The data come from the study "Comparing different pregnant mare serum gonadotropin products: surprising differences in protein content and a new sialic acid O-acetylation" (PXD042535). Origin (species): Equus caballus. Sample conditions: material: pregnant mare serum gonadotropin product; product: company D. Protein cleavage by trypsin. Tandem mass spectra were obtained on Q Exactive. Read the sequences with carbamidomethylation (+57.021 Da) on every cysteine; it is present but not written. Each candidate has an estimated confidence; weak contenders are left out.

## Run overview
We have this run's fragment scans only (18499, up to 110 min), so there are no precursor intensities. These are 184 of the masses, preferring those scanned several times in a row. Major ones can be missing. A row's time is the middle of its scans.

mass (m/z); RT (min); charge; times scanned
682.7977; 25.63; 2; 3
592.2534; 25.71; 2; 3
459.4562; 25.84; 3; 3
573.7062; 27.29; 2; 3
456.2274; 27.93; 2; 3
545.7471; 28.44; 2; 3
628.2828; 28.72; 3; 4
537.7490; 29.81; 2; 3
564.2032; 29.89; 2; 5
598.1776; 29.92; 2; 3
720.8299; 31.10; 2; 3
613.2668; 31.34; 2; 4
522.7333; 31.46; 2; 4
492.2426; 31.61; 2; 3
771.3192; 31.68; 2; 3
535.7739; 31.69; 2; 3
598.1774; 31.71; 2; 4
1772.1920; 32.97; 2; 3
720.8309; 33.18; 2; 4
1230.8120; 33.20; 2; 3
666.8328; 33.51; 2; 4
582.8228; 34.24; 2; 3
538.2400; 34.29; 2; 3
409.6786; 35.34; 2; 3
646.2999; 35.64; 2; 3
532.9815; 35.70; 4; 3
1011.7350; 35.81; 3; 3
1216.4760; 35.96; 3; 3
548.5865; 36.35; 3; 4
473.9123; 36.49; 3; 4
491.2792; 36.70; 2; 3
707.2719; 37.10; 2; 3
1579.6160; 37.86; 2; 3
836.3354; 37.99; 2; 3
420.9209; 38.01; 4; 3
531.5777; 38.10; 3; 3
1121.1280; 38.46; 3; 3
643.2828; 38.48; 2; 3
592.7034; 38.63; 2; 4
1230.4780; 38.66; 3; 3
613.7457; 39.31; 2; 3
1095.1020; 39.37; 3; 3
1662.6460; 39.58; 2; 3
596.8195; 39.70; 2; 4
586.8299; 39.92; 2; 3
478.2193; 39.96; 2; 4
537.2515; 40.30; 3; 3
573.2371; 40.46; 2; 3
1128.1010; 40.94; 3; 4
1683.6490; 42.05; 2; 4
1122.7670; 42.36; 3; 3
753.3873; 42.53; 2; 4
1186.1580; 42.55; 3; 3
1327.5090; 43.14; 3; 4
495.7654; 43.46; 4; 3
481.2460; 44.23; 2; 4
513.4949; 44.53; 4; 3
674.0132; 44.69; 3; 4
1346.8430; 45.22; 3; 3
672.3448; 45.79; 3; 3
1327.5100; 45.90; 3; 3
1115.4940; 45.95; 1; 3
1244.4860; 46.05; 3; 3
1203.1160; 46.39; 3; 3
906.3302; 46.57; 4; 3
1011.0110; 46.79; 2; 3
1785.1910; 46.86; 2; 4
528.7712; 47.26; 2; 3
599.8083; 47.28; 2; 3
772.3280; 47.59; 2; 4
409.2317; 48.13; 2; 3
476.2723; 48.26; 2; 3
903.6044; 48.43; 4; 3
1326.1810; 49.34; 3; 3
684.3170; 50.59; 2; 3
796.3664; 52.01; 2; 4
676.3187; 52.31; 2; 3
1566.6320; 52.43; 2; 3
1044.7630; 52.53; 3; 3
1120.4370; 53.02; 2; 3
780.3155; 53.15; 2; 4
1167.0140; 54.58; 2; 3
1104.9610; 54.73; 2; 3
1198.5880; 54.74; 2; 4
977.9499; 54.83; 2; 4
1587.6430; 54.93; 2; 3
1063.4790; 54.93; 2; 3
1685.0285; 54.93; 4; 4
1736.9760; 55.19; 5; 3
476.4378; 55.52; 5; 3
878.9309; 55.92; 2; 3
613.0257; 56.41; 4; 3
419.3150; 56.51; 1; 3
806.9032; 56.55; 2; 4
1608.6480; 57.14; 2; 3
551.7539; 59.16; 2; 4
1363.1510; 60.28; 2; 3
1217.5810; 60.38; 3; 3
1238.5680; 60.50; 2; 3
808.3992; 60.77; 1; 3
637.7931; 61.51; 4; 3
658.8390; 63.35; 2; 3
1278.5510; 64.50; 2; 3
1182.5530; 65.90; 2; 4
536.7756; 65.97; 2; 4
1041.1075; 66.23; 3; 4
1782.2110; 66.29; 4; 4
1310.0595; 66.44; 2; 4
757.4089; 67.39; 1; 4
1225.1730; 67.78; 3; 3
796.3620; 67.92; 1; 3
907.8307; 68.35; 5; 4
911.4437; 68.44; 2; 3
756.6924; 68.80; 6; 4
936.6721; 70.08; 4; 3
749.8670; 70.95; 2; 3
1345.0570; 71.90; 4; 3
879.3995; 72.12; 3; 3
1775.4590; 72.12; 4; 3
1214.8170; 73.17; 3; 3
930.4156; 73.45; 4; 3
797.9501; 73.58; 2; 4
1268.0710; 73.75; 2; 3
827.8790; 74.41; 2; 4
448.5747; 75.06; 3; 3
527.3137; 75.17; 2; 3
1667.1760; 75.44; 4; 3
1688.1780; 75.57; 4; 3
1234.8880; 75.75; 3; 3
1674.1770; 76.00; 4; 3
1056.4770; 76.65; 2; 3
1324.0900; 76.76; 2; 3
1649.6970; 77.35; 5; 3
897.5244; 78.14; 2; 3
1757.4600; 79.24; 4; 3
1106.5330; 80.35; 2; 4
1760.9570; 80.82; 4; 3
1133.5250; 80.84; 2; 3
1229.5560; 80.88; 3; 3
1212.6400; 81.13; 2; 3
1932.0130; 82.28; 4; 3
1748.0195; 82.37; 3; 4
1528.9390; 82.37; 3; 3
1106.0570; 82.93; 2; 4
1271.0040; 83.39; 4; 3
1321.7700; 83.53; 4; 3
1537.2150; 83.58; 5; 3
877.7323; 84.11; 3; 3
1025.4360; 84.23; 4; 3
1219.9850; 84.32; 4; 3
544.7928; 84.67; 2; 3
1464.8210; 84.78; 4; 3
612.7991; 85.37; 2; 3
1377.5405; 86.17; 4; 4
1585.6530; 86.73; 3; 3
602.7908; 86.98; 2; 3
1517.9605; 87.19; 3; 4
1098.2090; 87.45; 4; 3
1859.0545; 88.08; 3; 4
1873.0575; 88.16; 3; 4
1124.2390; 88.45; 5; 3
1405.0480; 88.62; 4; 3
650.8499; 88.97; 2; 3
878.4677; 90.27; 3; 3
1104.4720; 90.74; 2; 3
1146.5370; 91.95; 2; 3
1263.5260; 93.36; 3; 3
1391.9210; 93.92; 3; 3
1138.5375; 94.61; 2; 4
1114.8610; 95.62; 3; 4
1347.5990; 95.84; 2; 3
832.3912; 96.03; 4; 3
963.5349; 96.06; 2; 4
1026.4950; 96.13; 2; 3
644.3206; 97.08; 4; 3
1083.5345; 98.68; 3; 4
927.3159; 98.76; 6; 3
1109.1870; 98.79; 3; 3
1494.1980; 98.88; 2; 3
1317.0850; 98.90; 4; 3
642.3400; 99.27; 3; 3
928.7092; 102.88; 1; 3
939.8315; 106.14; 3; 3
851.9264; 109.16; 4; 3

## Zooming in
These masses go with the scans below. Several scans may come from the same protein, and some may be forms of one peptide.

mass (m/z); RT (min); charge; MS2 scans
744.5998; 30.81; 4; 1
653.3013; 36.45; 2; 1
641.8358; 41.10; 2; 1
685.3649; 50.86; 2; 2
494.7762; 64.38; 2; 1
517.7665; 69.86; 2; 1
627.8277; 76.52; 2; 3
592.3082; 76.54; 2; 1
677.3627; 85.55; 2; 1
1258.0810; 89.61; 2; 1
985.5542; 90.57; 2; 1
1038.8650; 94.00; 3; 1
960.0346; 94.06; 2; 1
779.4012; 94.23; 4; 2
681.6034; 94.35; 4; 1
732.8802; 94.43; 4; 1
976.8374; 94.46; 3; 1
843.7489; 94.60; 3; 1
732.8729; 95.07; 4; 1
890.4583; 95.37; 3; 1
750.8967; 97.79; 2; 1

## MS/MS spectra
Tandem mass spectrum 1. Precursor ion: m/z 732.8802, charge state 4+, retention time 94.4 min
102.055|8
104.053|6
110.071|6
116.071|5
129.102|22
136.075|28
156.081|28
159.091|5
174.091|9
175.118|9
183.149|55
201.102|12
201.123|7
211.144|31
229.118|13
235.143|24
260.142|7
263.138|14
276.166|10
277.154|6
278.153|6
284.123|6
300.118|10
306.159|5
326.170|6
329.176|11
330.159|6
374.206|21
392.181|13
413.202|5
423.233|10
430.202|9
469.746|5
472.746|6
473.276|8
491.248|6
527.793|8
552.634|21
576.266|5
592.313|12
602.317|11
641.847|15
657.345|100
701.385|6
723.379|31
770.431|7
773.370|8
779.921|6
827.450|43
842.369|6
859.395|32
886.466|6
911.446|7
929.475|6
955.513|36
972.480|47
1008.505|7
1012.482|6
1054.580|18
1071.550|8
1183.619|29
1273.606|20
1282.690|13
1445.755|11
Possible sequences:
* MKINNEEIVSDPIYVEVQGLPHFTR (confidence 0.99)
From: Tyrosine-protein kinase Mer (MERTK, F6Y5H9)
What each peak is: 102.055 -> E immonium, 104.053 -> M immonium, 110.071 -> H immonium, 136.075 -> Y immonium, 175.118 -> y1, 183.149 -> internal-PI-CO, 201.123 -> internal-VE-CO, 211.144 -> internal-PI, 229.118 -> internal-VE, 235.143 -> internal-YV-CO, 260.142 -> b2, 263.138 -> internal-YV, 276.166 -> y2, 277.154 -> internal-IY, 300.118 -> internal-SDP, 326.170 -> internal-DPI, 329.176 -> y5++, 374.206 -> internal-PIY, 392.181 -> internal-YVE, 413.202 -> internal-SDPI, 423.233 -> y3, 430.202 -> b7++, 469.746 -> y8-NH3++, 473.276 -> internal-PIYV, 491.248 -> internal-YVEV, 527.793 -> y9++, 552.634 -> y14+++, 592.313 -> y10++, 602.317 -> internal-PIYVE, 641.847 -> y11++, 657.345 -> y5, 701.385 -> internal-PIYVEV, 723.379 -> y12++, 770.431 -> y6, 779.921 -> y13++, 827.450 -> y7, 842.369 -> b7-NH3, 859.395 -> b7, 929.475 -> y16++, 955.513 -> y8, 972.480 -> b8, 1054.580 -> y9, 1071.550 -> b9, 1183.619 -> y10, 1273.606 -> b11, 1282.690 -> y11, 1445.755 -> y12

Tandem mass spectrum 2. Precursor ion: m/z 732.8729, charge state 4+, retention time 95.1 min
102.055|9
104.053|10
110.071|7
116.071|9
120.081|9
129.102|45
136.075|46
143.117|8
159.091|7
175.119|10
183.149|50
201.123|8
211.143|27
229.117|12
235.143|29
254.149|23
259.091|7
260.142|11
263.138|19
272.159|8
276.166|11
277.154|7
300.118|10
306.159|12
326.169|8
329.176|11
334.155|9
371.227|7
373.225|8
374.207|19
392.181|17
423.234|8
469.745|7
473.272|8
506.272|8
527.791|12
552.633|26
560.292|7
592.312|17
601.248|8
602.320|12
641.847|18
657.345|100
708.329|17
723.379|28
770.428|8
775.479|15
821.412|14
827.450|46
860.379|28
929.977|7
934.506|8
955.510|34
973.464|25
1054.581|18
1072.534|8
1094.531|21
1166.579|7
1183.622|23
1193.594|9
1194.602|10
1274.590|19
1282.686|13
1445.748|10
The same precursor as scan 1. The peaks in common include scan 1's y9++, y10, y10++, y11, y11++, y12, y12++ and y14+++.
Possible sequences:
* MKINNEEIVSDPIYVEVQGLPHFTR (confidence 0.90)
From: Tyrosine-protein kinase Mer (MERTK, F6Y5H9)
What each peak is: 102.055 -> E immonium, 104.053 -> M immonium, 110.071 -> H immonium, 120.081 -> F immonium, 136.075 -> Y immonium, 175.119 -> y1, 183.149 -> internal-PI-CO, 201.123 -> internal-VE-CO, 211.143 -> internal-PI, 229.117 -> internal-VE, 235.143 -> internal-YV-CO, 259.091 -> internal-EE, 260.142 -> b2, 263.138 -> internal-YV, 276.166 -> y2, 277.154 -> internal-IY, 300.118 -> internal-SDP, 326.169 -> internal-DPI, 329.176 -> y5++, 373.225 -> b3, 374.207 -> internal-PIY, 392.181 -> internal-YVE, 423.234 -> y3, 469.745 -> y8-NH3++, 473.272 -> internal-PIYV, 527.791 -> y9++, 552.633 -> y14+++, 560.292 -> y4, 592.312 -> y10++, 602.320 -> internal-PIYVE, 641.847 -> y11++, 657.345 -> y5, 723.379 -> y12++, 770.428 -> y6, 827.450 -> y7, 955.510 -> y8, 1054.581 -> y9, 1183.622 -> y10, 1282.686 -> y11, 1445.748 -> y12

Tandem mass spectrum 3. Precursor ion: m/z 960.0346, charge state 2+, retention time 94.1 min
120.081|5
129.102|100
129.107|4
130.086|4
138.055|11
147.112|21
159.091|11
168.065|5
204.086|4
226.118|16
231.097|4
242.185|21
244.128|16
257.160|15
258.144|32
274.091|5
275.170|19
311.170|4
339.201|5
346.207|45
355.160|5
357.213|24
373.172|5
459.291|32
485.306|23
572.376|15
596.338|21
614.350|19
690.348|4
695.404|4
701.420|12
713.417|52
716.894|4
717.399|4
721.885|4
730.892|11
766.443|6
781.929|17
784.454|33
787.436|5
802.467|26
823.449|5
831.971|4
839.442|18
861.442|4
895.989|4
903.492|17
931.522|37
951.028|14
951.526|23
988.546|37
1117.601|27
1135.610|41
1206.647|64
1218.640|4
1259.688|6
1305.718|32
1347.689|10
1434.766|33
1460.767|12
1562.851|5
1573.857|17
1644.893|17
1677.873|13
Possible sequences:
* LKDKEVAFWTELLAQK (confidence 0.99)
From: Carboxylic ester hydrolase (LOC100050685, A0A9L0SFT5)
What each peak is: 120.081 -> F immonium, 129.102 -> y1-H2O, 130.086 -> y1-NH3, 147.112 -> y1, 159.091 -> W immonium, 231.097 -> internal-TE, 242.185 -> b2, 244.128 -> internal-KD, 257.160 -> y2-H2O, 258.144 -> y2-NH3, 275.170 -> y2, 339.201 -> b3-H2O, 346.207 -> y3, 355.160 -> internal-DKE-H2O, 357.213 -> b3, 373.172 -> internal-DKE, 459.291 -> y4, 485.306 -> b4, 572.376 -> y5, 596.338 -> b5-H2O, 614.350 -> b5, 695.404 -> b6-H2O, 701.420 -> y6, 713.417 -> b6, 721.885 -> b12-H2O++, 730.892 -> b12++, 766.443 -> b7-H2O, 781.929 -> y13++, 784.454 -> b7, 787.436 -> b13++, 802.467 -> y7, 839.442 -> y14++, 903.492 -> y15++, 931.522 -> b8, 951.028 -> precursor-H2O++, 951.526 -> precursor-NH3++, 988.546 -> y8, 1117.601 -> b9, 1135.610 -> y9, 1206.647 -> y10, 1218.640 -> b10, 1305.718 -> y11, 1347.689 -> b11, 1434.766 -> y12, 1460.767 -> b12, 1562.851 -> y13, 1573.857 -> b13, 1644.893 -> b14, 1677.873 -> y14

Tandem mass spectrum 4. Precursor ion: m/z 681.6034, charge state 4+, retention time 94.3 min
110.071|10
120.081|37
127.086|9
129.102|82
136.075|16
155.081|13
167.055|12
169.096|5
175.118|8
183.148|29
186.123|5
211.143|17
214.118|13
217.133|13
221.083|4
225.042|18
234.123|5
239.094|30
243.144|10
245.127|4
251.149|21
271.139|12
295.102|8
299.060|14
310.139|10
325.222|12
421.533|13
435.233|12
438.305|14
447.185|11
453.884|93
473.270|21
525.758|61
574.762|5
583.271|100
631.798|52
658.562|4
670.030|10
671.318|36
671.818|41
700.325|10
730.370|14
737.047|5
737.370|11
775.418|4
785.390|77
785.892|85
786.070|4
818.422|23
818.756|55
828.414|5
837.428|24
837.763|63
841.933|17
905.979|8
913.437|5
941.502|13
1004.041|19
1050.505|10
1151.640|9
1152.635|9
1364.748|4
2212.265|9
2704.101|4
Possible sequences:
* GGVGPFSDPVKIPIPPN[+0.9840]GESWRPYR (confidence 0.99)
From: Tyrosine-protein kinase Mer (MERTK, F6Y5H9)
What each peak is: 120.081 -> F immonium, 127.086 -> internal-GP-CO, 136.075 -> Y immonium, 155.081 -> internal-GP, 175.118 -> y1, 183.148 -> internal-IP-CO, 186.123 -> a3, 211.143 -> internal-IP, 214.118 -> b3, 217.133 -> internal-PF-CO, 243.144 -> a4, 245.127 -> internal-PF, 271.139 -> b4, 310.139 -> internal-PPN[+0.9840], 325.222 -> internal-PVK, 421.533 -> y10+++, 435.233 -> y3, 438.305 -> internal-PVKI, 447.185 -> internal-PFSD, 453.884 -> y11+++, 525.758 -> y8++, 574.762 -> y9-NH3++, 583.271 -> y9++, 631.798 -> y10++, 671.318 -> y11-H2O++, 671.818 -> y11-H2O++ isotope, 737.047 -> y19+++, 785.390 -> y13++, 785.892 -> y13++ isotope, 786.070 -> y20+++, 818.422 -> y21+++, 818.756 -> y21+++ isotope, 837.428 -> y22+++, 837.763 -> y22+++ isotope, 841.933 -> y14++, 905.979 -> y15++, 913.437 -> b10, 1004.041 -> y17++, 1050.505 -> y8, 1364.748 -> b14

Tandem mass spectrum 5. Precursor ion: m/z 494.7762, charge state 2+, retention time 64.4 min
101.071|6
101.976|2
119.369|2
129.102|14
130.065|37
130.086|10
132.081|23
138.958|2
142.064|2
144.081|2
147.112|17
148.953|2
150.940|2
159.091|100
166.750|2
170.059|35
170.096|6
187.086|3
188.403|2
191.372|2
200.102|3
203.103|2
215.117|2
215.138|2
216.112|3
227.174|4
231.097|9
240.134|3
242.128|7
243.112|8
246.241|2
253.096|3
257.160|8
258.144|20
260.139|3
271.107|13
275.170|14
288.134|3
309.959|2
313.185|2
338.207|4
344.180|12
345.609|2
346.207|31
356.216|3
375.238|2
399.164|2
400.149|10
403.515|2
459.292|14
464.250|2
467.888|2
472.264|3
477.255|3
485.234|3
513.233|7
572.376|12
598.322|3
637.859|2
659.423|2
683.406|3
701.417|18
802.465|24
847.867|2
Compared with scan 3, this peptide measures about 930.52 Da lighter. Shared peaks include scan 3's y1, y2, y3, y4, y5, y6 and y7.
Possible sequences:
* WTELLAQK (confidence 0.99)
From: Carboxylic ester hydrolase (LOC100050685, A0A9L0SFT5)
What each peak is: 101.071 -> Q immonium, 129.102 -> y1-H2O, 130.086 -> y1-NH3, 147.112 -> y1, 159.091 -> W immonium, 200.102 -> internal-AQ, 203.103 -> internal-TE-CO, 227.174 -> internal-LL, 231.097 -> internal-TE, 257.160 -> y2-H2O, 258.144 -> y2-NH3, 260.139 -> a2, 275.170 -> y2, 288.134 -> b2, 313.185 -> internal-LAQ, 338.207 -> internal-ELL-H2O, 344.180 -> internal-TEL, 346.207 -> y3, 356.216 -> internal-ELL, 399.164 -> b3-H2O, 459.292 -> y4, 572.376 -> y5, 683.406 -> y6-H2O, 701.417 -> y6, 802.465 -> y7

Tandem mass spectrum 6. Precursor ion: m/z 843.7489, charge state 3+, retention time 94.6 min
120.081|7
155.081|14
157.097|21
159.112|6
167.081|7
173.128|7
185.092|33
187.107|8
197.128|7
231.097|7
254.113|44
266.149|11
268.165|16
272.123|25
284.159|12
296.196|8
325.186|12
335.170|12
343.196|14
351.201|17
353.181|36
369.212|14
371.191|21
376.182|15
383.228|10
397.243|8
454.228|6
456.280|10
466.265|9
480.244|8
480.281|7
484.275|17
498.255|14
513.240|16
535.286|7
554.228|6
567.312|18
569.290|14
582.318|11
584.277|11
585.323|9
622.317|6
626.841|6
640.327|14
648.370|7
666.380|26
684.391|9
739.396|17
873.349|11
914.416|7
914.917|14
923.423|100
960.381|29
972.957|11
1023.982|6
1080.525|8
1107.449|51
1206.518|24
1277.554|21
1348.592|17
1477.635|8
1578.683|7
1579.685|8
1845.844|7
Possible sequences:
* SPSVLTVPGLTEAAVFSCEAHNDK (confidence 0.99)
From: Tyrosine-protein kinase Mer (MERTK, F6Y5H9)
What each peak is: 120.081 -> F immonium, 155.081 -> internal-PG, 157.097 -> a2, 159.112 -> internal-SV-CO, 167.081 -> b2-H2O, 185.092 -> b2, 187.107 -> internal-SV, 197.128 -> internal-VP, 231.097 -> internal-TE, 254.113 -> b3-H2O, 266.149 -> internal-PSV-H2O, 268.165 -> internal-PGL, 272.123 -> b3, 284.159 -> internal-PSV, 343.196 -> a4, 353.181 -> b4-H2O, 369.212 -> internal-PGLT, 371.191 -> b4, 376.182 -> y3, 397.243 -> internal-PSVL, 456.280 -> a5, 466.265 -> b5-H2O, 484.275 -> b5, 498.255 -> internal-PGLTE, 513.240 -> y4, 554.228 -> y9++, 567.312 -> b6-H2O, 569.290 -> internal-PGLTEA, 584.277 -> y5, 585.323 -> b6, 666.380 -> b7-H2O, 684.391 -> b7, 873.349 -> y7, 914.416 -> y17-H2O++, 914.917 -> y17-NH3++, 923.423 -> y17++, 960.381 -> y8, 972.957 -> y18++, 1107.449 -> y9, 1206.518 -> y10, 1277.554 -> y11, 1348.592 -> y12, 1477.635 -> y13, 1578.683 -> y14, 1579.685 -> y14 isotope, 1845.844 -> y17

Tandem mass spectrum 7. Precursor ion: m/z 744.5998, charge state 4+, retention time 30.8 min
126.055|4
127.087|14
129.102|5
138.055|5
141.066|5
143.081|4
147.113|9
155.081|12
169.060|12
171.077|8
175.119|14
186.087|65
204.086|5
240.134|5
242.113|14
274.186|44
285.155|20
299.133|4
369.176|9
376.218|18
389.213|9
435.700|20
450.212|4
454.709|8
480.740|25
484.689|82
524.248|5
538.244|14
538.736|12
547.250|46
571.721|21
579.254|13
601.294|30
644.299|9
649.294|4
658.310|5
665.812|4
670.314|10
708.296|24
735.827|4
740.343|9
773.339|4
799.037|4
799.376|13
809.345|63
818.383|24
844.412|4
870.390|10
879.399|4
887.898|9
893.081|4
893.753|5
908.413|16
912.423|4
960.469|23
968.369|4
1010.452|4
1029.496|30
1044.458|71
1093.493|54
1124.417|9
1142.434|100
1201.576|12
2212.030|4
Possible sequences:
* GPSGPQGP[+15.9949]SGPP[+15.9949]GPKGNSGEP[+15.9949]GAP[+15.9949]GNKGDTGAK (confidence 0.10)
* GPSGPQGPSGP[+15.9949]P[+15.9949]GPKGNSGEP[+15.9949]GAP[+15.9949]GNKGDTGAK (confidence 0.10)
* GPSGPQGPSGPP[+15.9949]GP[+15.9949]KGNSGEP[+15.9949]GAP[+15.9949]GNKGDTGAK (confidence 0.10)
* GPSGP[+15.9949]QGPSGPP[+15.9949]GPKGNSGEP[+15.9949]GAP[+15.9949]GNKGDTGAK (confidence 0.05)
From: Collagen type I alpha 1 chain (COL1A1, A0A9L0RB71), if the peptide is right
What each peak is, assuming the first: 127.087 -> a2, 129.102 -> y1-H2O, 147.113 -> y1, 155.081 -> b2, 242.113 -> b3, 299.133 -> b4, 376.218 -> y4, 480.740 -> y10++, 524.248 -> b6, 601.294 -> y13++, 665.812 -> b15++, 740.343 -> precursor-NH3++++, 799.037 -> y26+++, 879.399 -> b20-NH3++, 887.898 -> b20++, 893.081 -> y29+++, 960.469 -> y10, 1093.493 -> b25++, 1201.576 -> y13

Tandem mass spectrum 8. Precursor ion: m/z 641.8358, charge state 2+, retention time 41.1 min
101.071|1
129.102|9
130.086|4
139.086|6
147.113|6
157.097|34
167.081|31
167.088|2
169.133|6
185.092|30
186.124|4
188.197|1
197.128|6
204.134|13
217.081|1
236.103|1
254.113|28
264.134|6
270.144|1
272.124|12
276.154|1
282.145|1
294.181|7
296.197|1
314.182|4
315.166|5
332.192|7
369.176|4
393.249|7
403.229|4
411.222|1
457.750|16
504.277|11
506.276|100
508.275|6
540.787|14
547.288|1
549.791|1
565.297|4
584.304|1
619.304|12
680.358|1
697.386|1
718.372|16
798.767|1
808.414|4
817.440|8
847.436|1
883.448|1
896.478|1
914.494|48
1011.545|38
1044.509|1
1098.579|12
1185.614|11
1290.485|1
Possible sequences:
* PSSPPVVDTAQGK (confidence 0.99)
From: Carboxylic ester hydrolase (LOC100050685, A0A9L0SFT5)
What each peak is: 101.071 -> Q immonium, 129.102 -> y1-H2O, 130.086 -> y1-NH3, 147.113 -> y1, 157.097 -> a2, 167.081 -> b2-H2O, 169.133 -> internal-PV-CO, 185.092 -> b2, 186.124 -> y2-H2O, 197.128 -> internal-PV, 204.134 -> y2, 217.081 -> internal-DT, 254.113 -> b3-H2O, 264.134 -> internal-SPP-H2O, 272.124 -> b3, 282.145 -> internal-SPP, 294.181 -> internal-PPV, 296.197 -> internal-PVV, 314.182 -> y3-H2O, 315.166 -> y3-NH3, 332.192 -> y3, 369.176 -> b4, 393.249 -> internal-PPVV, 403.229 -> y4, 411.222 -> internal-PVVD, 457.750 -> y9++, 504.277 -> y5, 506.276 -> y10++, 508.275 -> internal-PPVVD, 540.787 -> y11-H2O++, 547.288 -> b6-H2O, 549.791 -> y11++, 565.297 -> b6, 584.304 -> y12-H2O++, 619.304 -> y6, 718.372 -> y7, 817.440 -> y8, 896.478 -> y9-H2O, 914.494 -> y9, 1011.545 -> y10, 1098.579 -> y11, 1185.614 -> y12

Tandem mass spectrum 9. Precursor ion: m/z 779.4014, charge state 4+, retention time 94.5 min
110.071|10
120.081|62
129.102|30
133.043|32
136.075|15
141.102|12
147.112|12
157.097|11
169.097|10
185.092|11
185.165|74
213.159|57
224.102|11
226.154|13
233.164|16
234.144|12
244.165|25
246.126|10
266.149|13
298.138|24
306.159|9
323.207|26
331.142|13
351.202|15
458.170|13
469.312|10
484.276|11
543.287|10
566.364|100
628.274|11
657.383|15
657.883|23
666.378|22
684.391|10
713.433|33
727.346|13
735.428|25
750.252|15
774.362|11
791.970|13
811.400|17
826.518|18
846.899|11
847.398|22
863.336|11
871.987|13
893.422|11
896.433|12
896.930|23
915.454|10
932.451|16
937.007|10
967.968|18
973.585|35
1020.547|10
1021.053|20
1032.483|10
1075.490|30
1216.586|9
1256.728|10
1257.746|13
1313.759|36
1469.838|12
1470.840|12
Against scan 6, this peptide measures about 585.35 Da heavier. Recurring here: that scan's b2, b5 and b7. Moved by the same mass, divided by the ion's charge: that scan's y9++ to 846.899 (y15++ here).
Possible sequences:
* SPSVLTVPGLTEAAVFSCEAHNDKGLTVSK (confidence 0.90)
From: Tyrosine-protein kinase Mer (MERTK, F6Y5H9)
What each peak is: 110.071 -> H immonium, 120.081 -> F immonium, 129.102 -> y1-H2O, 133.043 -> C(cam) immonium, 147.112 -> y1, 157.097 -> a2, 185.092 -> b2, 234.144 -> y2, 484.276 -> b5, 666.378 -> b7-H2O, 684.391 -> b7, 846.899 -> y15++, 896.433 -> y16++, 896.930 -> y16++ isotope
Probably mixed in: IVIKECNGCPAECLGVGPSVFIFPPKPK/4 at m/z 779.16, with 213.159 -> b2, 244.165 -> y2, 469.312 -> y4, 566.364 -> y5, 713.433 -> y6, 826.518 -> y7, 973.585 -> y8, 1256.728 -> y11, 1313.759 -> y12, 1469.838 -> y14

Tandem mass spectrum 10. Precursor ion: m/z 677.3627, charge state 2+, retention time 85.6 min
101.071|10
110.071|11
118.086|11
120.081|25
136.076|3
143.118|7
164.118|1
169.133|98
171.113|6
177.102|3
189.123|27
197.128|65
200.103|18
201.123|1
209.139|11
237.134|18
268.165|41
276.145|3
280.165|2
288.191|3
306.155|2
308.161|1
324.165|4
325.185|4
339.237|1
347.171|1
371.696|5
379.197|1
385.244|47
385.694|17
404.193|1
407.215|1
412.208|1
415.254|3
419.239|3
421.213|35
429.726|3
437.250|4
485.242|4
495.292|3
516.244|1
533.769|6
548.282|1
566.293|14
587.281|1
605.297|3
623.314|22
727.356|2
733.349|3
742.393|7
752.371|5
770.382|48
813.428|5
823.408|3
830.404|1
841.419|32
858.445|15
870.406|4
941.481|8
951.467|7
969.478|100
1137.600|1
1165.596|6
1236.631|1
Possible sequences:
* HVSLEGFAQPVAV (confidence 0.99)
From: Carboxylic ester hydrolase (LOC100050685, A0A9L0SFT5)
What each peak is: 101.071 -> Q immonium, 110.071 -> H immonium, 118.086 -> y1, 120.081 -> F immonium, 169.133 -> internal-PV-CO, 171.113 -> y2-H2O, 189.123 -> y2, 197.128 -> internal-PV, 200.103 -> internal-AQ, 201.123 -> internal-SL, 209.139 -> a2, 237.134 -> b2, 268.165 -> internal-PVA, 288.191 -> y3, 306.155 -> b3-H2O, 324.165 -> b3, 325.185 -> internal-QPV, 347.171 -> internal-FAQ, 385.244 -> y4, 385.694 -> b7++, 404.193 -> internal-GFAQ, 412.208 -> b8-H2O++, 419.239 -> b4-H2O, 421.213 -> b8++, 437.250 -> b4, 485.242 -> b9++, 533.769 -> b10++, 548.282 -> b5-H2O, 566.293 -> b5, 605.297 -> b6-H2O, 623.314 -> b6, 752.371 -> b7-H2O, 770.382 -> b7, 813.428 -> a8, 823.408 -> b8-H2O, 841.419 -> b8, 941.481 -> a9, 951.467 -> b9-H2O, 969.478 -> b9, 1137.600 -> a11, 1165.596 -> b11, 1236.631 -> b12

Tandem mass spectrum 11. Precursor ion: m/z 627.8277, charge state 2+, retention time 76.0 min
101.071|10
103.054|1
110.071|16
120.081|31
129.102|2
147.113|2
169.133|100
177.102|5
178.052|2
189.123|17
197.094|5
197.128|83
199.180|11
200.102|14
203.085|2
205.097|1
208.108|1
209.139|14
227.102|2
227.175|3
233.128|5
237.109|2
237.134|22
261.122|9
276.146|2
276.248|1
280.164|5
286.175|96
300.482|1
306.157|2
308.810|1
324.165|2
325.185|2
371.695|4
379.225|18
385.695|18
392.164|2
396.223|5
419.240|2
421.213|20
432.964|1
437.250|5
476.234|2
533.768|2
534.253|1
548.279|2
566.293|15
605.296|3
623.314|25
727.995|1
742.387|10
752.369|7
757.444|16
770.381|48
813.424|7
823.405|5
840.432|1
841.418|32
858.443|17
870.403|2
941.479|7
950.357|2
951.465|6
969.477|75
Against scan 10, this peptide measures about 99.07 Da lighter. The peaks in common include that scan's b5, b6, b7, b7++, b8, b8++, b9 and b10++. Moved by the same mass: scan 10's y3 to 189.123 (y2 here), y4 to 286.175 (y3 here).
Possible sequences:
* HVSLEGFAQPVA (confidence 0.99)
From: Carboxylic ester hydrolase (LOC100050685, A0A9L0SFT5)
What each peak is: 101.071 -> Q immonium, 110.071 -> H immonium, 120.081 -> F immonium, 169.133 -> internal-PV-CO, 177.102 -> internal-GF-CO, 189.123 -> y2, 197.128 -> internal-PV, 200.102 -> internal-AQ, 205.097 -> internal-GF, 209.139 -> a2, 237.134 -> b2, 286.175 -> y3, 306.157 -> b3-H2O, 324.165 -> b3, 325.185 -> internal-QPV, 385.695 -> b7++, 396.223 -> y4-H2O, 419.240 -> b4-H2O, 421.213 -> b8++, 437.250 -> b4, 476.234 -> b9-H2O++, 533.768 -> b10++, 548.279 -> b5-H2O, 566.293 -> b5, 623.314 -> b6, 742.387 -> a7, 752.369 -> b7-H2O, 770.381 -> b7, 813.424 -> a8, 823.405 -> b8-H2O, 841.418 -> b8, 941.479 -> a9, 951.465 -> b9-H2O, 969.477 -> b9

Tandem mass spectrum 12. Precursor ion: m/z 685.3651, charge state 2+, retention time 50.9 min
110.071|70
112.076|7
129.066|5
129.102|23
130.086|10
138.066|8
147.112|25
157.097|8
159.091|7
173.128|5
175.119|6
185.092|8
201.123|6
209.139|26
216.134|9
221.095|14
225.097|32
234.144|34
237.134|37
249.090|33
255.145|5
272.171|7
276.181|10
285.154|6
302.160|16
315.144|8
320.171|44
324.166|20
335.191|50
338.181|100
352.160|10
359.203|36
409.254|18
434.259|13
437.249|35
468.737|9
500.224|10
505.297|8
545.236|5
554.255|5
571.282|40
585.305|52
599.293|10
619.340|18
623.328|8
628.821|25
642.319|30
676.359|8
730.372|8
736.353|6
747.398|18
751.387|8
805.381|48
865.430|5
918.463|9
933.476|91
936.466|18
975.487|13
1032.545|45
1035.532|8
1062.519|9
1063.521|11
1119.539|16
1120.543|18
Possible sequences:
* ISHVWQNAVTSK (confidence 0.99)
From: Tyrosine-protein kinase Mer (MERTK, F6Y5H9)
What each peak is: 110.071 -> H immonium, 129.102 -> y1-H2O, 130.086 -> y1-NH3, 147.112 -> y1, 159.091 -> W immonium, 173.128 -> a2, 201.123 -> b2, 209.139 -> internal-HV-CO, 216.134 -> y2-H2O, 225.097 -> internal-SH, 234.144 -> y2, 237.134 -> internal-HV, 285.154 -> internal-NAV, 315.144 -> internal-WQ, 320.171 -> b3-H2O, 324.166 -> internal-SHV, 335.191 -> y3, 338.181 -> b3, 409.254 -> a4, 434.259 -> y4, 437.249 -> b4, 468.737 -> b8++, 500.224 -> internal-WQNA, 505.297 -> y5, 585.305 -> y10++, 619.340 -> y6, 623.328 -> b5, 628.821 -> y11++, 676.359 -> precursor-H2O++, 730.372 -> y7-NH3, 747.398 -> y7, 751.387 -> b6, 865.430 -> b7, 918.463 -> b8-H2O, 933.476 -> y8, 936.466 -> b8, 1032.545 -> y9, 1035.532 -> b9
Probably mixed in: M[+15.9949]TGSGIYAPDSPR/2 at m/z 684.32, with 175.119 -> y1, 249.090 -> b2, 272.171 -> y2, 359.203 -> y3, 571.282 -> y5, 642.319 -> y6, 805.381 -> y7, 975.487 -> y9, 1062.519 -> y10, 1119.539 -> y11

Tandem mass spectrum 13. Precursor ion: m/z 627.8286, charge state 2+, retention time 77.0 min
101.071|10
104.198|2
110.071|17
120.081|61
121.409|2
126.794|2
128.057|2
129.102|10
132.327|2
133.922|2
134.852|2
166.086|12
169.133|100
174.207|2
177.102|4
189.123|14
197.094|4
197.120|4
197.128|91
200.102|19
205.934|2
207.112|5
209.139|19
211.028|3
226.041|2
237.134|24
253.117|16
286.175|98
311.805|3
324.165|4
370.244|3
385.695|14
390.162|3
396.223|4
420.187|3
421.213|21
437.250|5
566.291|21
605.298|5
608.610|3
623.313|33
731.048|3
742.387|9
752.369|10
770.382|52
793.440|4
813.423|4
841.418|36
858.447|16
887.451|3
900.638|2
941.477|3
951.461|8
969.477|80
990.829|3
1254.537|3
Same precursor as scan 11. Recurring here: that scan's b6, b7, b7++, b8, b8++, b9, y2 and y3.
Possible sequences:
* HVSLEGFAQPVA (confidence 0.99)
From: Carboxylic ester hydrolase (LOC100050685, A0A9L0SFT5)
What each peak is: 101.071 -> Q immonium, 110.071 -> H immonium, 120.081 -> F immonium, 169.133 -> internal-PV-CO, 189.123 -> y2, 197.128 -> internal-PV, 200.102 -> internal-AQ, 209.139 -> a2, 237.134 -> b2, 286.175 -> y3, 324.165 -> b3, 385.695 -> b7++, 396.223 -> y4-H2O, 421.213 -> b8++, 437.250 -> b4, 566.291 -> b5, 605.298 -> b6-H2O, 623.313 -> b6, 742.387 -> a7, 752.369 -> b7-H2O, 770.382 -> b7, 813.423 -> a8, 841.418 -> b8, 941.477 -> a9, 951.461 -> b9-H2O, 969.477 -> b9

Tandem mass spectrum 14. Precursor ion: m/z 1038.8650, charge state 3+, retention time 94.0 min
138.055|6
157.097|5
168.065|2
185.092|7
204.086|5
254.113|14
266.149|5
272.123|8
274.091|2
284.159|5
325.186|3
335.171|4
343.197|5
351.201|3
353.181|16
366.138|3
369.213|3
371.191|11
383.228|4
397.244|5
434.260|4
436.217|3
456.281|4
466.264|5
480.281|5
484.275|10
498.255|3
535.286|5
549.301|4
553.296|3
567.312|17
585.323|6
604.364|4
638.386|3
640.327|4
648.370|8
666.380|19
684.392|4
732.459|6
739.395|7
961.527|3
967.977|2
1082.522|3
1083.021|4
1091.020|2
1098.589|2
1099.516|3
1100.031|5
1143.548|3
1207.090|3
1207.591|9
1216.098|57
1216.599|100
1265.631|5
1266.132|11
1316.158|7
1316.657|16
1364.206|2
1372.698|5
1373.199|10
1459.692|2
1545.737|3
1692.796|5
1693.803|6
The same neutral mass as scan 9, at another charge and at about the same time. The peaks in common include scan 9's b2, b5 and b7.
Possible sequences:
* SPSVLTVPGLTEAAVFSCEAHNDKGLTVSK (confidence 0.90)
From: Tyrosine-protein kinase Mer (MERTK, F6Y5H9)
What each peak is: 157.097 -> a2, 185.092 -> b2, 254.113 -> b3-H2O, 266.149 -> internal-PSV-H2O, 272.123 -> b3, 284.159 -> internal-PSV, 343.197 -> a4, 353.181 -> b4-H2O, 369.213 -> internal-PGLT, 371.191 -> b4, 397.244 -> internal-PSVL, 434.260 -> y4, 456.281 -> a5, 466.264 -> b5-H2O, 484.275 -> b5, 498.255 -> internal-PGLTE, 567.312 -> b6-H2O, 585.323 -> b6, 604.364 -> y6, 666.380 -> b7-H2O, 684.392 -> b7, 732.459 -> y7, 961.527 -> y9, 1082.522 -> y20++, 1083.021 -> y20++ isotope, 1098.589 -> y10, 1207.090 -> y23-H2O++, 1207.591 -> y23-NH3++, 1216.098 -> y23++, 1216.599 -> y23++ isotope, 1265.631 -> y24++, 1266.132 -> y24++ isotope, 1316.158 -> y25++, 1316.657 -> y25++ isotope, 1372.698 -> y26++, 1373.199 -> y26++ isotope, 1545.737 -> y14, 1692.796 -> y15, 1693.803 -> y15 isotope

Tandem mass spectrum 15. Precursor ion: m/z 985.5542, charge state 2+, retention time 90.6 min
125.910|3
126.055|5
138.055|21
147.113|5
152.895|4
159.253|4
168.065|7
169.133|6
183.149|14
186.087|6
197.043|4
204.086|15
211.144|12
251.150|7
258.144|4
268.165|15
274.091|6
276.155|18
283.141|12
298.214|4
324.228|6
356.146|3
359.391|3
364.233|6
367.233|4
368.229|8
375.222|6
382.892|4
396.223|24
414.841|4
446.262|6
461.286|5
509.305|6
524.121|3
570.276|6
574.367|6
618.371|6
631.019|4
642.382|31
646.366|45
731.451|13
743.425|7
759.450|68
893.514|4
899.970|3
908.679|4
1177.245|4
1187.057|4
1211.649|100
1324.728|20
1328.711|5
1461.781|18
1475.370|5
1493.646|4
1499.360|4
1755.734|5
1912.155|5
Possible sequences:
* ANPILHIPEELTPVAVEK (confidence 0.99)
From: Carboxylic ester hydrolase (LOC100050685, A0A9L0SFT5)
What each peak is: 147.113 -> y1, 183.149 -> internal-PI-CO, 186.087 -> b2, 211.144 -> internal-PI, 251.150 -> internal-LH, 258.144 -> y2-H2O, 268.165 -> internal-PVA, 276.155 -> y2, 283.141 -> b3, 324.228 -> internal-PIL, 356.146 -> internal-PEE, 364.233 -> internal-ILH, 367.233 -> internal-PVAV, 368.229 -> a4, 375.222 -> y3, 396.223 -> b4, 446.262 -> y4, 461.286 -> internal-PILH, 509.305 -> b5, 570.276 -> internal-PEELT, 574.367 -> internal-PILHI, 618.371 -> a6, 642.382 -> y6, 646.366 -> b6, 731.451 -> a7, 743.425 -> y7, 759.450 -> b7, 1211.649 -> y11, 1324.728 -> y12, 1328.711 -> b12, 1461.781 -> y13

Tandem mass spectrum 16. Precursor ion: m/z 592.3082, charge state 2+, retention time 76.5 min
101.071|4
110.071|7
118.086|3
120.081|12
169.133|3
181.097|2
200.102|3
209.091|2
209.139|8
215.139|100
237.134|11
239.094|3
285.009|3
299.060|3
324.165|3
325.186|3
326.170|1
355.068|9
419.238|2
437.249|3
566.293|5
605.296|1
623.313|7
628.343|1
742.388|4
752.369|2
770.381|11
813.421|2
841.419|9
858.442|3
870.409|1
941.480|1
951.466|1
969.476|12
Against scan 11, the neutral mass is about 71.04 Da lighter. The peaks in common include scan 11's b2, b3, b4, b5, b6, b7, b8 and b9. Shifted by that mass: that scan's y2 to 118.086 (y1 here), y3 to 215.139 (y2 here).
Possible sequences:
* HVSLEGFAQPV (confidence 0.99)
From: Carboxylic ester hydrolase (LOC100050685, A0A9L0SFT5)
What each peak is: 101.071 -> Q immonium, 110.071 -> H immonium, 118.086 -> y1, 120.081 -> F immonium, 200.102 -> internal-AQ, 209.139 -> a2, 215.139 -> y2, 237.134 -> b2, 324.165 -> b3, 325.186 -> y3-H2O, 326.170 -> y3-NH3, 419.238 -> b4-H2O, 437.249 -> b4, 566.293 -> b5, 623.313 -> b6, 742.388 -> a7, 752.369 -> b7-H2O, 770.381 -> b7, 813.421 -> a8, 841.419 -> b8, 941.480 -> a9, 951.466 -> b9-H2O, 969.476 -> b9

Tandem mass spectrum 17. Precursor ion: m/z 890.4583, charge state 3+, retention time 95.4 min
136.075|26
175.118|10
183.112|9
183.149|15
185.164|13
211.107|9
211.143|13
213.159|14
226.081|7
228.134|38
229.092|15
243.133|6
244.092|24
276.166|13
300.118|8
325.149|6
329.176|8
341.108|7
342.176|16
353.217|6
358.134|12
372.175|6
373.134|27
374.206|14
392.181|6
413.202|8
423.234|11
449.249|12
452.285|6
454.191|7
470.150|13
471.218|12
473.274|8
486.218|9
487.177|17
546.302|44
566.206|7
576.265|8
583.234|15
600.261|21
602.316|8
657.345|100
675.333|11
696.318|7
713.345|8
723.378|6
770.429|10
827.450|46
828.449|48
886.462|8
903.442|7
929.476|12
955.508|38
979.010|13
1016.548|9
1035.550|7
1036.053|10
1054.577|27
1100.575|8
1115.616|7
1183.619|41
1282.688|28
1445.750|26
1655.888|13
Compared with scan 2, this peptide measures about 259.11 Da lighter. Shared peaks include that scan's y6, y7, y8, y9, y10, y11, y12 and y12++.
Possible sequences:
* INNEEIVSDPIYVEVQGLPHFTR (confidence 0.99)
From: Tyrosine-protein kinase Mer (MERTK, F6Y5H9)
What each peak is: 136.075 -> Y immonium, 175.118 -> y1, 183.149 -> internal-PI-CO, 185.164 -> internal-IV-CO, 211.107 -> b2-NH3, 211.143 -> internal-PI, 213.159 -> internal-IV, 226.081 -> internal-NE-H2O, 228.134 -> b2, 229.092 -> internal-NN, 243.133 -> internal-EI, 244.092 -> internal-NE, 276.166 -> y2, 300.118 -> internal-SDP, 325.149 -> b3-NH3, 329.176 -> y5++, 342.176 -> b3, 358.134 -> internal-NNE, 372.175 -> internal-EEI, 373.134 -> internal-NEE, 374.206 -> internal-PIY, 392.181 -> internal-YVE, 413.202 -> internal-SDPI, 423.234 -> y3, 454.191 -> b4-NH3, 471.218 -> b4, 473.274 -> internal-PIYV, 486.218 -> internal-NEEI, 487.177 -> internal-NNEE, 583.234 -> b5-NH3, 600.261 -> b5, 602.316 -> internal-PIYVE, 657.345 -> y5, 696.318 -> b6-NH3, 713.345 -> b6, 723.378 -> y12++, 770.429 -> y6, 827.450 -> y7, 828.449 -> y14++, 929.476 -> y16++, 955.508 -> y8, 979.010 -> y17++, 1035.550 -> y18++, 1036.053 -> y18++ isotope, 1054.577 -> y9, 1183.619 -> y10, 1282.688 -> y11, 1445.750 -> y12, 1655.888 -> y14

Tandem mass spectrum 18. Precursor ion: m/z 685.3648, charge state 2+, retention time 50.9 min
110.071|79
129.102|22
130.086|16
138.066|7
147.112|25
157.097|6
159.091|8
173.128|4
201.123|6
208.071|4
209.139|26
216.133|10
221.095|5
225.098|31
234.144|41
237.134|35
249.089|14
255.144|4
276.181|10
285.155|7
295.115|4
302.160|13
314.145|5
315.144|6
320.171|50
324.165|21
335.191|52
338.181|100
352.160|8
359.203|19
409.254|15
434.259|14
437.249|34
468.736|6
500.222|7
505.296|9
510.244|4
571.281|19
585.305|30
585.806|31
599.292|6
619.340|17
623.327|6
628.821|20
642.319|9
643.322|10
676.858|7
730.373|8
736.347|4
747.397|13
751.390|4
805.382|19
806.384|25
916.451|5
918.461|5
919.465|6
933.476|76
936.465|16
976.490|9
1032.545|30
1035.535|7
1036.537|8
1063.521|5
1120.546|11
The same precursor as scan 12 and at about the same time. Shared peaks include scan 12's y4, y5, y6, y7, y8, y9, y10++ and y11++.
Possible sequences:
* ISHVWQNAVTSK (confidence 0.99)
From: Tyrosine-protein kinase Mer (MERTK, F6Y5H9)
What each peak is: 110.071 -> H immonium, 129.102 -> y1-H2O, 130.086 -> y1-NH3, 147.112 -> y1, 159.091 -> W immonium, 173.128 -> a2, 201.123 -> b2, 209.139 -> internal-HV-CO, 216.133 -> y2-H2O, 225.098 -> internal-SH, 234.144 -> y2, 237.134 -> internal-HV, 285.155 -> internal-NAV, 314.145 -> internal-QNA, 315.144 -> internal-WQ, 320.171 -> b3-H2O, 324.165 -> internal-SHV, 335.191 -> y3, 338.181 -> b3, 409.254 -> a4, 434.259 -> y4, 437.249 -> b4, 468.736 -> b8++, 500.222 -> internal-WQNA, 505.296 -> y5, 510.244 -> internal-SHVW, 585.305 -> y10++, 585.806 -> y10++ isotope, 619.340 -> y6, 623.327 -> b5, 628.821 -> y11++, 730.373 -> y7-NH3, 747.397 -> y7, 751.390 -> b6, 916.451 -> y8-NH3, 918.461 -> b8-H2O, 933.476 -> y8, 936.465 -> b8, 1032.545 -> y9, 1035.535 -> b9, 1036.537 -> b9 isotope
Probably mixed in: M[+15.9949]TGSGIYAPDSPR/2 at m/z 684.32, with 249.089 -> b2, 359.203 -> y3, 571.281 -> y5, 642.319 -> y6, 805.382 -> y7

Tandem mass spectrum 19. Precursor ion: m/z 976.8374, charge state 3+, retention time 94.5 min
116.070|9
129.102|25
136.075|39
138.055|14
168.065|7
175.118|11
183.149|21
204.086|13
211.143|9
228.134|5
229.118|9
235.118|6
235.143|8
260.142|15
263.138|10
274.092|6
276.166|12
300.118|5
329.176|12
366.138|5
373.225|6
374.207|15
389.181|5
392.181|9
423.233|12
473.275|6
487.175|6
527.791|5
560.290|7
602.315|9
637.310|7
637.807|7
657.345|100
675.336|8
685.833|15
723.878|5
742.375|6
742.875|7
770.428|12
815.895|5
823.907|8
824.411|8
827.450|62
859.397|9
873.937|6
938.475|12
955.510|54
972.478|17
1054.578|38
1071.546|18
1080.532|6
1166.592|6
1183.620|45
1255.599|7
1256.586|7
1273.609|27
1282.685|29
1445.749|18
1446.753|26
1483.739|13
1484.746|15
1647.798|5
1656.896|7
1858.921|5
The same neutral mass as scan 1, at another charge and at about the same time. The peaks in common include that scan's y6, y7, y8, y9, y9++, y10, y11 and y12.
Possible sequences:
* MKINNEEIVSDPIYVEVQGLPHFTR (confidence 0.98)
From: Tyrosine-protein kinase Mer (MERTK, F6Y5H9)
What each peak is: 136.075 -> Y immonium, 175.118 -> y1, 183.149 -> internal-PI-CO, 211.143 -> internal-PI, 228.134 -> internal-IN, 229.118 -> internal-VE, 235.118 -> internal-PH, 235.143 -> internal-YV-CO, 260.142 -> b2, 263.138 -> internal-YV, 276.166 -> y2, 300.118 -> internal-SDP, 329.176 -> y5++, 373.225 -> b3, 374.207 -> internal-PIY, 392.181 -> internal-YVE, 423.233 -> y3, 473.275 -> internal-PIYV, 487.175 -> internal-NNEE, 527.791 -> y9++, 560.290 -> y4, 602.315 -> internal-PIYVE, 637.310 -> b11++, 637.807 -> b11++ isotope, 657.345 -> y5, 685.833 -> b12++, 742.375 -> b13++, 742.875 -> b13++ isotope, 770.428 -> y6, 823.907 -> b14++, 824.411 -> b14++ isotope, 827.450 -> y7, 859.397 -> b7, 938.475 -> y8-NH3, 955.510 -> y8, 972.478 -> b8, 1054.578 -> y9, 1071.546 -> b9, 1166.592 -> y10-NH3, 1183.620 -> y10, 1255.599 -> b11-H2O, 1256.586 -> b11-NH3, 1273.609 -> b11, 1282.685 -> y11, 1445.749 -> y12, 1446.753 -> y12 isotope, 1483.739 -> b13, 1484.746 -> b13 isotope

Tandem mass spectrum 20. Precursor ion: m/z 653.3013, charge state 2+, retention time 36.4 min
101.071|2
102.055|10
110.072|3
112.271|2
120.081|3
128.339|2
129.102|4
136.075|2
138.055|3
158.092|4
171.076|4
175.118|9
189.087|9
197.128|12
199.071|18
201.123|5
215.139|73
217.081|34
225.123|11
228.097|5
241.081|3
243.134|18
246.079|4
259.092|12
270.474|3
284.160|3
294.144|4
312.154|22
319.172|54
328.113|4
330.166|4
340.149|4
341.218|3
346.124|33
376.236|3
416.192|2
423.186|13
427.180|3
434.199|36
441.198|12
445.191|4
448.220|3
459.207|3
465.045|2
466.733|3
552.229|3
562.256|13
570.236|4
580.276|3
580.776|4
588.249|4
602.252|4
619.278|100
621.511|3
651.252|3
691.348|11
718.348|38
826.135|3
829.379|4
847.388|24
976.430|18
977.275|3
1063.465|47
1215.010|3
Possible sequences:
* ELSEEVGQN[+0.9840]GSR (confidence 0.99)
From: Tyrosine-protein kinase Mer (MERTK, F6Y5H9)
What each peak is: 101.071 -> Q immonium, 102.055 -> a1, 158.092 -> y1-NH3, 175.118 -> y1, 189.087 -> internal-SE-CO, 199.071 -> internal-SE-H2O, 201.123 -> internal-LS, 215.139 -> a2, 217.081 -> internal-SE, 225.123 -> b2-H2O, 241.081 -> internal-EE-H2O, 243.134 -> b2, 259.092 -> internal-EE, 312.154 -> b3-H2O, 319.172 -> y3, 328.113 -> internal-SEE-H2O, 330.166 -> b3, 346.124 -> internal-SEE, 416.192 -> y4-H2O, 434.199 -> y4, 441.198 -> b4-H2O, 445.191 -> internal-SEEV, 459.207 -> b4, 562.256 -> y5, 570.236 -> b5-H2O, 588.249 -> b5, 602.252 -> y6-NH3, 619.278 -> y6, 718.348 -> y7, 829.379 -> y8-H2O, 847.388 -> y8, 976.430 -> y9, 1063.465 -> y10

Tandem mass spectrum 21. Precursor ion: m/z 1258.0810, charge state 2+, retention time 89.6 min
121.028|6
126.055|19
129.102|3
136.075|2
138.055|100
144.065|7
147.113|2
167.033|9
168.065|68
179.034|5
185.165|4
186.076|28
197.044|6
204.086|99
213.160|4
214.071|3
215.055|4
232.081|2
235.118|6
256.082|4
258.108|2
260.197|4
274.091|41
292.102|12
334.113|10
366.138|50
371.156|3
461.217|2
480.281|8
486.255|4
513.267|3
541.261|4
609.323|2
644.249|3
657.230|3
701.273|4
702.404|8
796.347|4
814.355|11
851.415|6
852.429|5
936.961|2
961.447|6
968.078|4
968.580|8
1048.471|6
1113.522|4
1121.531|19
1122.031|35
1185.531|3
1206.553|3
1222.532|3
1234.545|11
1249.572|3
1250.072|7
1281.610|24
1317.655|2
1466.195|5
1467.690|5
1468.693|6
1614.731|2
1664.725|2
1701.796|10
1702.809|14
Possible sequences:
* TGDPSGEGLPHWPAFDQNEGYLK (confidence 0.99)
From: Carboxylic ester hydrolase (LOC100050685, A0A9L0SFT5)
What each peak is: 129.102 -> y1-H2O, 136.075 -> Y immonium, 147.113 -> y1, 260.197 -> y2, 371.156 -> b4, 480.281 -> y4, 609.323 -> y5, 644.249 -> b7, 701.273 -> b8, 796.347 -> b9-H2O, 814.355 -> b9, 1048.471 -> b11, 1113.522 -> y9, 1121.531 -> y20++, 1122.031 -> y20++ isotope, 1206.553 -> a12, 1234.545 -> b12, 1249.572 -> precursor-NH3++, 1250.072 -> precursor-NH3++ isotope, 1281.610 -> y11, 1467.690 -> y12, 1468.693 -> y12 isotope, 1664.725 -> b16, 1701.796 -> y14, 1702.809 -> y14 isotope

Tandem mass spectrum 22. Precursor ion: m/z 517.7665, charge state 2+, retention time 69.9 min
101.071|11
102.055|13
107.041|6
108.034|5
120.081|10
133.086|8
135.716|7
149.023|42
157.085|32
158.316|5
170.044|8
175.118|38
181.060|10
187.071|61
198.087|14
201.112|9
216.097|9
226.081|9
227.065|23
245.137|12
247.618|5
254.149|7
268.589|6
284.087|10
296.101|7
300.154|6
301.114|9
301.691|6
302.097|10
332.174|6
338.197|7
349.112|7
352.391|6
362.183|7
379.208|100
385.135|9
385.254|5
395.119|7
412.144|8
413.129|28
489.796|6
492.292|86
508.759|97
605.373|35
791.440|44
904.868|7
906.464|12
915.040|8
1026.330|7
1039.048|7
Possible sequences:
* QDGELLGFR (confidence 0.99)
From: Tyrosine-protein kinase Mer (MERTK, F6Y5H9)
What each peak is: 101.071 -> a1, 102.055 -> E immonium, 120.081 -> F immonium, 175.118 -> y1, 187.071 -> internal-GE, 216.097 -> a2, 226.081 -> b2-H2O, 227.065 -> b2-NH3, 284.087 -> b3-NH3, 300.154 -> internal-GEL, 301.114 -> b3, 302.097 -> internal-DGE, 362.183 -> y3-NH3, 379.208 -> y3, 412.144 -> b4-H2O, 413.129 -> b4-NH3, 492.292 -> y4, 508.759 -> precursor-H2O++, 605.373 -> y5, 791.440 -> y7, 906.464 -> y8

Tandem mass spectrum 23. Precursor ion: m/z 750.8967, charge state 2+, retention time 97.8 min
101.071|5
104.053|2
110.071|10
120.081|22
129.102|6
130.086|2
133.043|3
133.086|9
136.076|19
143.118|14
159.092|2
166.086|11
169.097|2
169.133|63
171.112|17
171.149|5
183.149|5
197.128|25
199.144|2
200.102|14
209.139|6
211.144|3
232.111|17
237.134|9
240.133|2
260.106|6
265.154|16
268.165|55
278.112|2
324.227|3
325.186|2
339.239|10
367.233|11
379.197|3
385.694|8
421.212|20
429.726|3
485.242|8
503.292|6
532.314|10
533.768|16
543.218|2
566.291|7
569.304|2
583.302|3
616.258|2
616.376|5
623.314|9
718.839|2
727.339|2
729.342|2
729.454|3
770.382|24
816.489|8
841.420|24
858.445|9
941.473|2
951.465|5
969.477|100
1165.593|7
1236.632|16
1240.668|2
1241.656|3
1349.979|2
Against scan 10, this peptide measures about 147.07 Da heavier. Recurring here: scan 10's b7++, b8, b8++, b9, b9++, b10++, b11 and b12. Shifted by that mass: that scan's y1 to 265.154 (y2 here), y4 to 532.314 (y5 here).
Possible sequences:
* HVSLEGFAQPVAVF (confidence 0.99)
From: Carboxylic ester hydrolase (LOC100050685, A0A9L0SFT5)
What each peak is: 101.071 -> Q immonium, 110.071 -> H immonium, 120.081 -> F immonium, 143.118 -> internal-VA-CO, 166.086 -> y1, 169.133 -> internal-PV-CO, 171.112 -> internal-VA, 197.128 -> internal-PV, 200.102 -> internal-AQ, 209.139 -> a2, 237.134 -> b2, 265.154 -> y2, 268.165 -> internal-PVA, 325.186 -> internal-QPV, 367.233 -> internal-PVAV, 385.694 -> b7++, 421.212 -> b8++, 485.242 -> b9++, 532.314 -> y5, 533.768 -> b10++, 566.291 -> b5, 583.302 -> b11++, 623.314 -> b6, 770.382 -> b7, 841.420 -> b8, 951.465 -> b9-H2O, 969.477 -> b9, 1165.593 -> b11, 1236.632 -> b12

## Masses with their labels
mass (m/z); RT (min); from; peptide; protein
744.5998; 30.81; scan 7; GPSGPQGP[+15.9949]SGPP[+15.9949]GPKGNSGEP[+15.9949]GAP[+15.9949]GNKGDTGAK (only a guess); COL1A1, if the peptide is right
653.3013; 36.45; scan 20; ELSEEVGQN[+0.9840]GSR; MERTK
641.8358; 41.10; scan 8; PSSPPVVDTAQGK; Carboxylic ester hydrolase (A0A9L0SFT5)
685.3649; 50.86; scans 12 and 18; ISHVWQNAVTSK; MERTK
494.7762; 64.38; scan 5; WTELLAQK; Carboxylic ester hydrolase (A0A9L0SFT5)
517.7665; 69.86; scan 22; QDGELLGFR; MERTK
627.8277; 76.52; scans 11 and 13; HVSLEGFAQPVA; Carboxylic ester hydrolase (A0A9L0SFT5)
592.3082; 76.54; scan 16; HVSLEGFAQPV; Carboxylic ester hydrolase (A0A9L0SFT5)
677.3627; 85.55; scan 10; HVSLEGFAQPVAV; Carboxylic ester hydrolase (A0A9L0SFT5)
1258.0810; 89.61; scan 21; TGDPSGEGLPHWPAFDQNEGYLK; Carboxylic ester hydrolase (A0A9L0SFT5)
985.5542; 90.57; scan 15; ANPILHIPEELTPVAVEK; Carboxylic ester hydrolase (A0A9L0SFT5)
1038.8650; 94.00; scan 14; SPSVLTVPGLTEAAVFSCEAHNDKGLTVSK; MERTK
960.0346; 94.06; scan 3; LKDKEVAFWTELLAQK; Carboxylic ester hydrolase (A0A9L0SFT5)
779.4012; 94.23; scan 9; SPSVLTVPGLTEAAVFSCEAHNDKGLTVSK; MERTK
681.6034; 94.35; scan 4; GGVGPFSDPVKIPIPPN[+0.9840]GESWRPYR; MERTK
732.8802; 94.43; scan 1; MKINNEEIVSDPIYVEVQGLPHFTR; MERTK
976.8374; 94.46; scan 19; MKINNEEIVSDPIYVEVQGLPHFTR; MERTK
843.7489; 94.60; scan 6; SPSVLTVPGLTEAAVFSCEAHNDK; MERTK
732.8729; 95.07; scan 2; MKINNEEIVSDPIYVEVQGLPHFTR; MERTK
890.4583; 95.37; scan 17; INNEEIVSDPIYVEVQGLPHFTR; MERTK
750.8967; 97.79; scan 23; HVSLEGFAQPVAVF; Carboxylic ester hydrolase (A0A9L0SFT5)

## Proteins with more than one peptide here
- Scans 1, 2, 4, 6, 9, 12, 14, 17, 18, 19, 20 and 22: 8 peptides of Tyrosine-protein kinase Mer (MERTK, F6Y5H9). These scans cover residues 431-455, 499-528, 667-699 and 721-745 of its 1258 residues.
- Scans 3, 5, 8, 10, 11, 13, 15, 16, 21 and 23: 9 peptides of Carboxylic ester hydrolase (LOC100050685, A0A9L0SFT5). These scans cover residues 21-33, 38-51, 371-388, 492-514 and 525-540 of its 550 residues.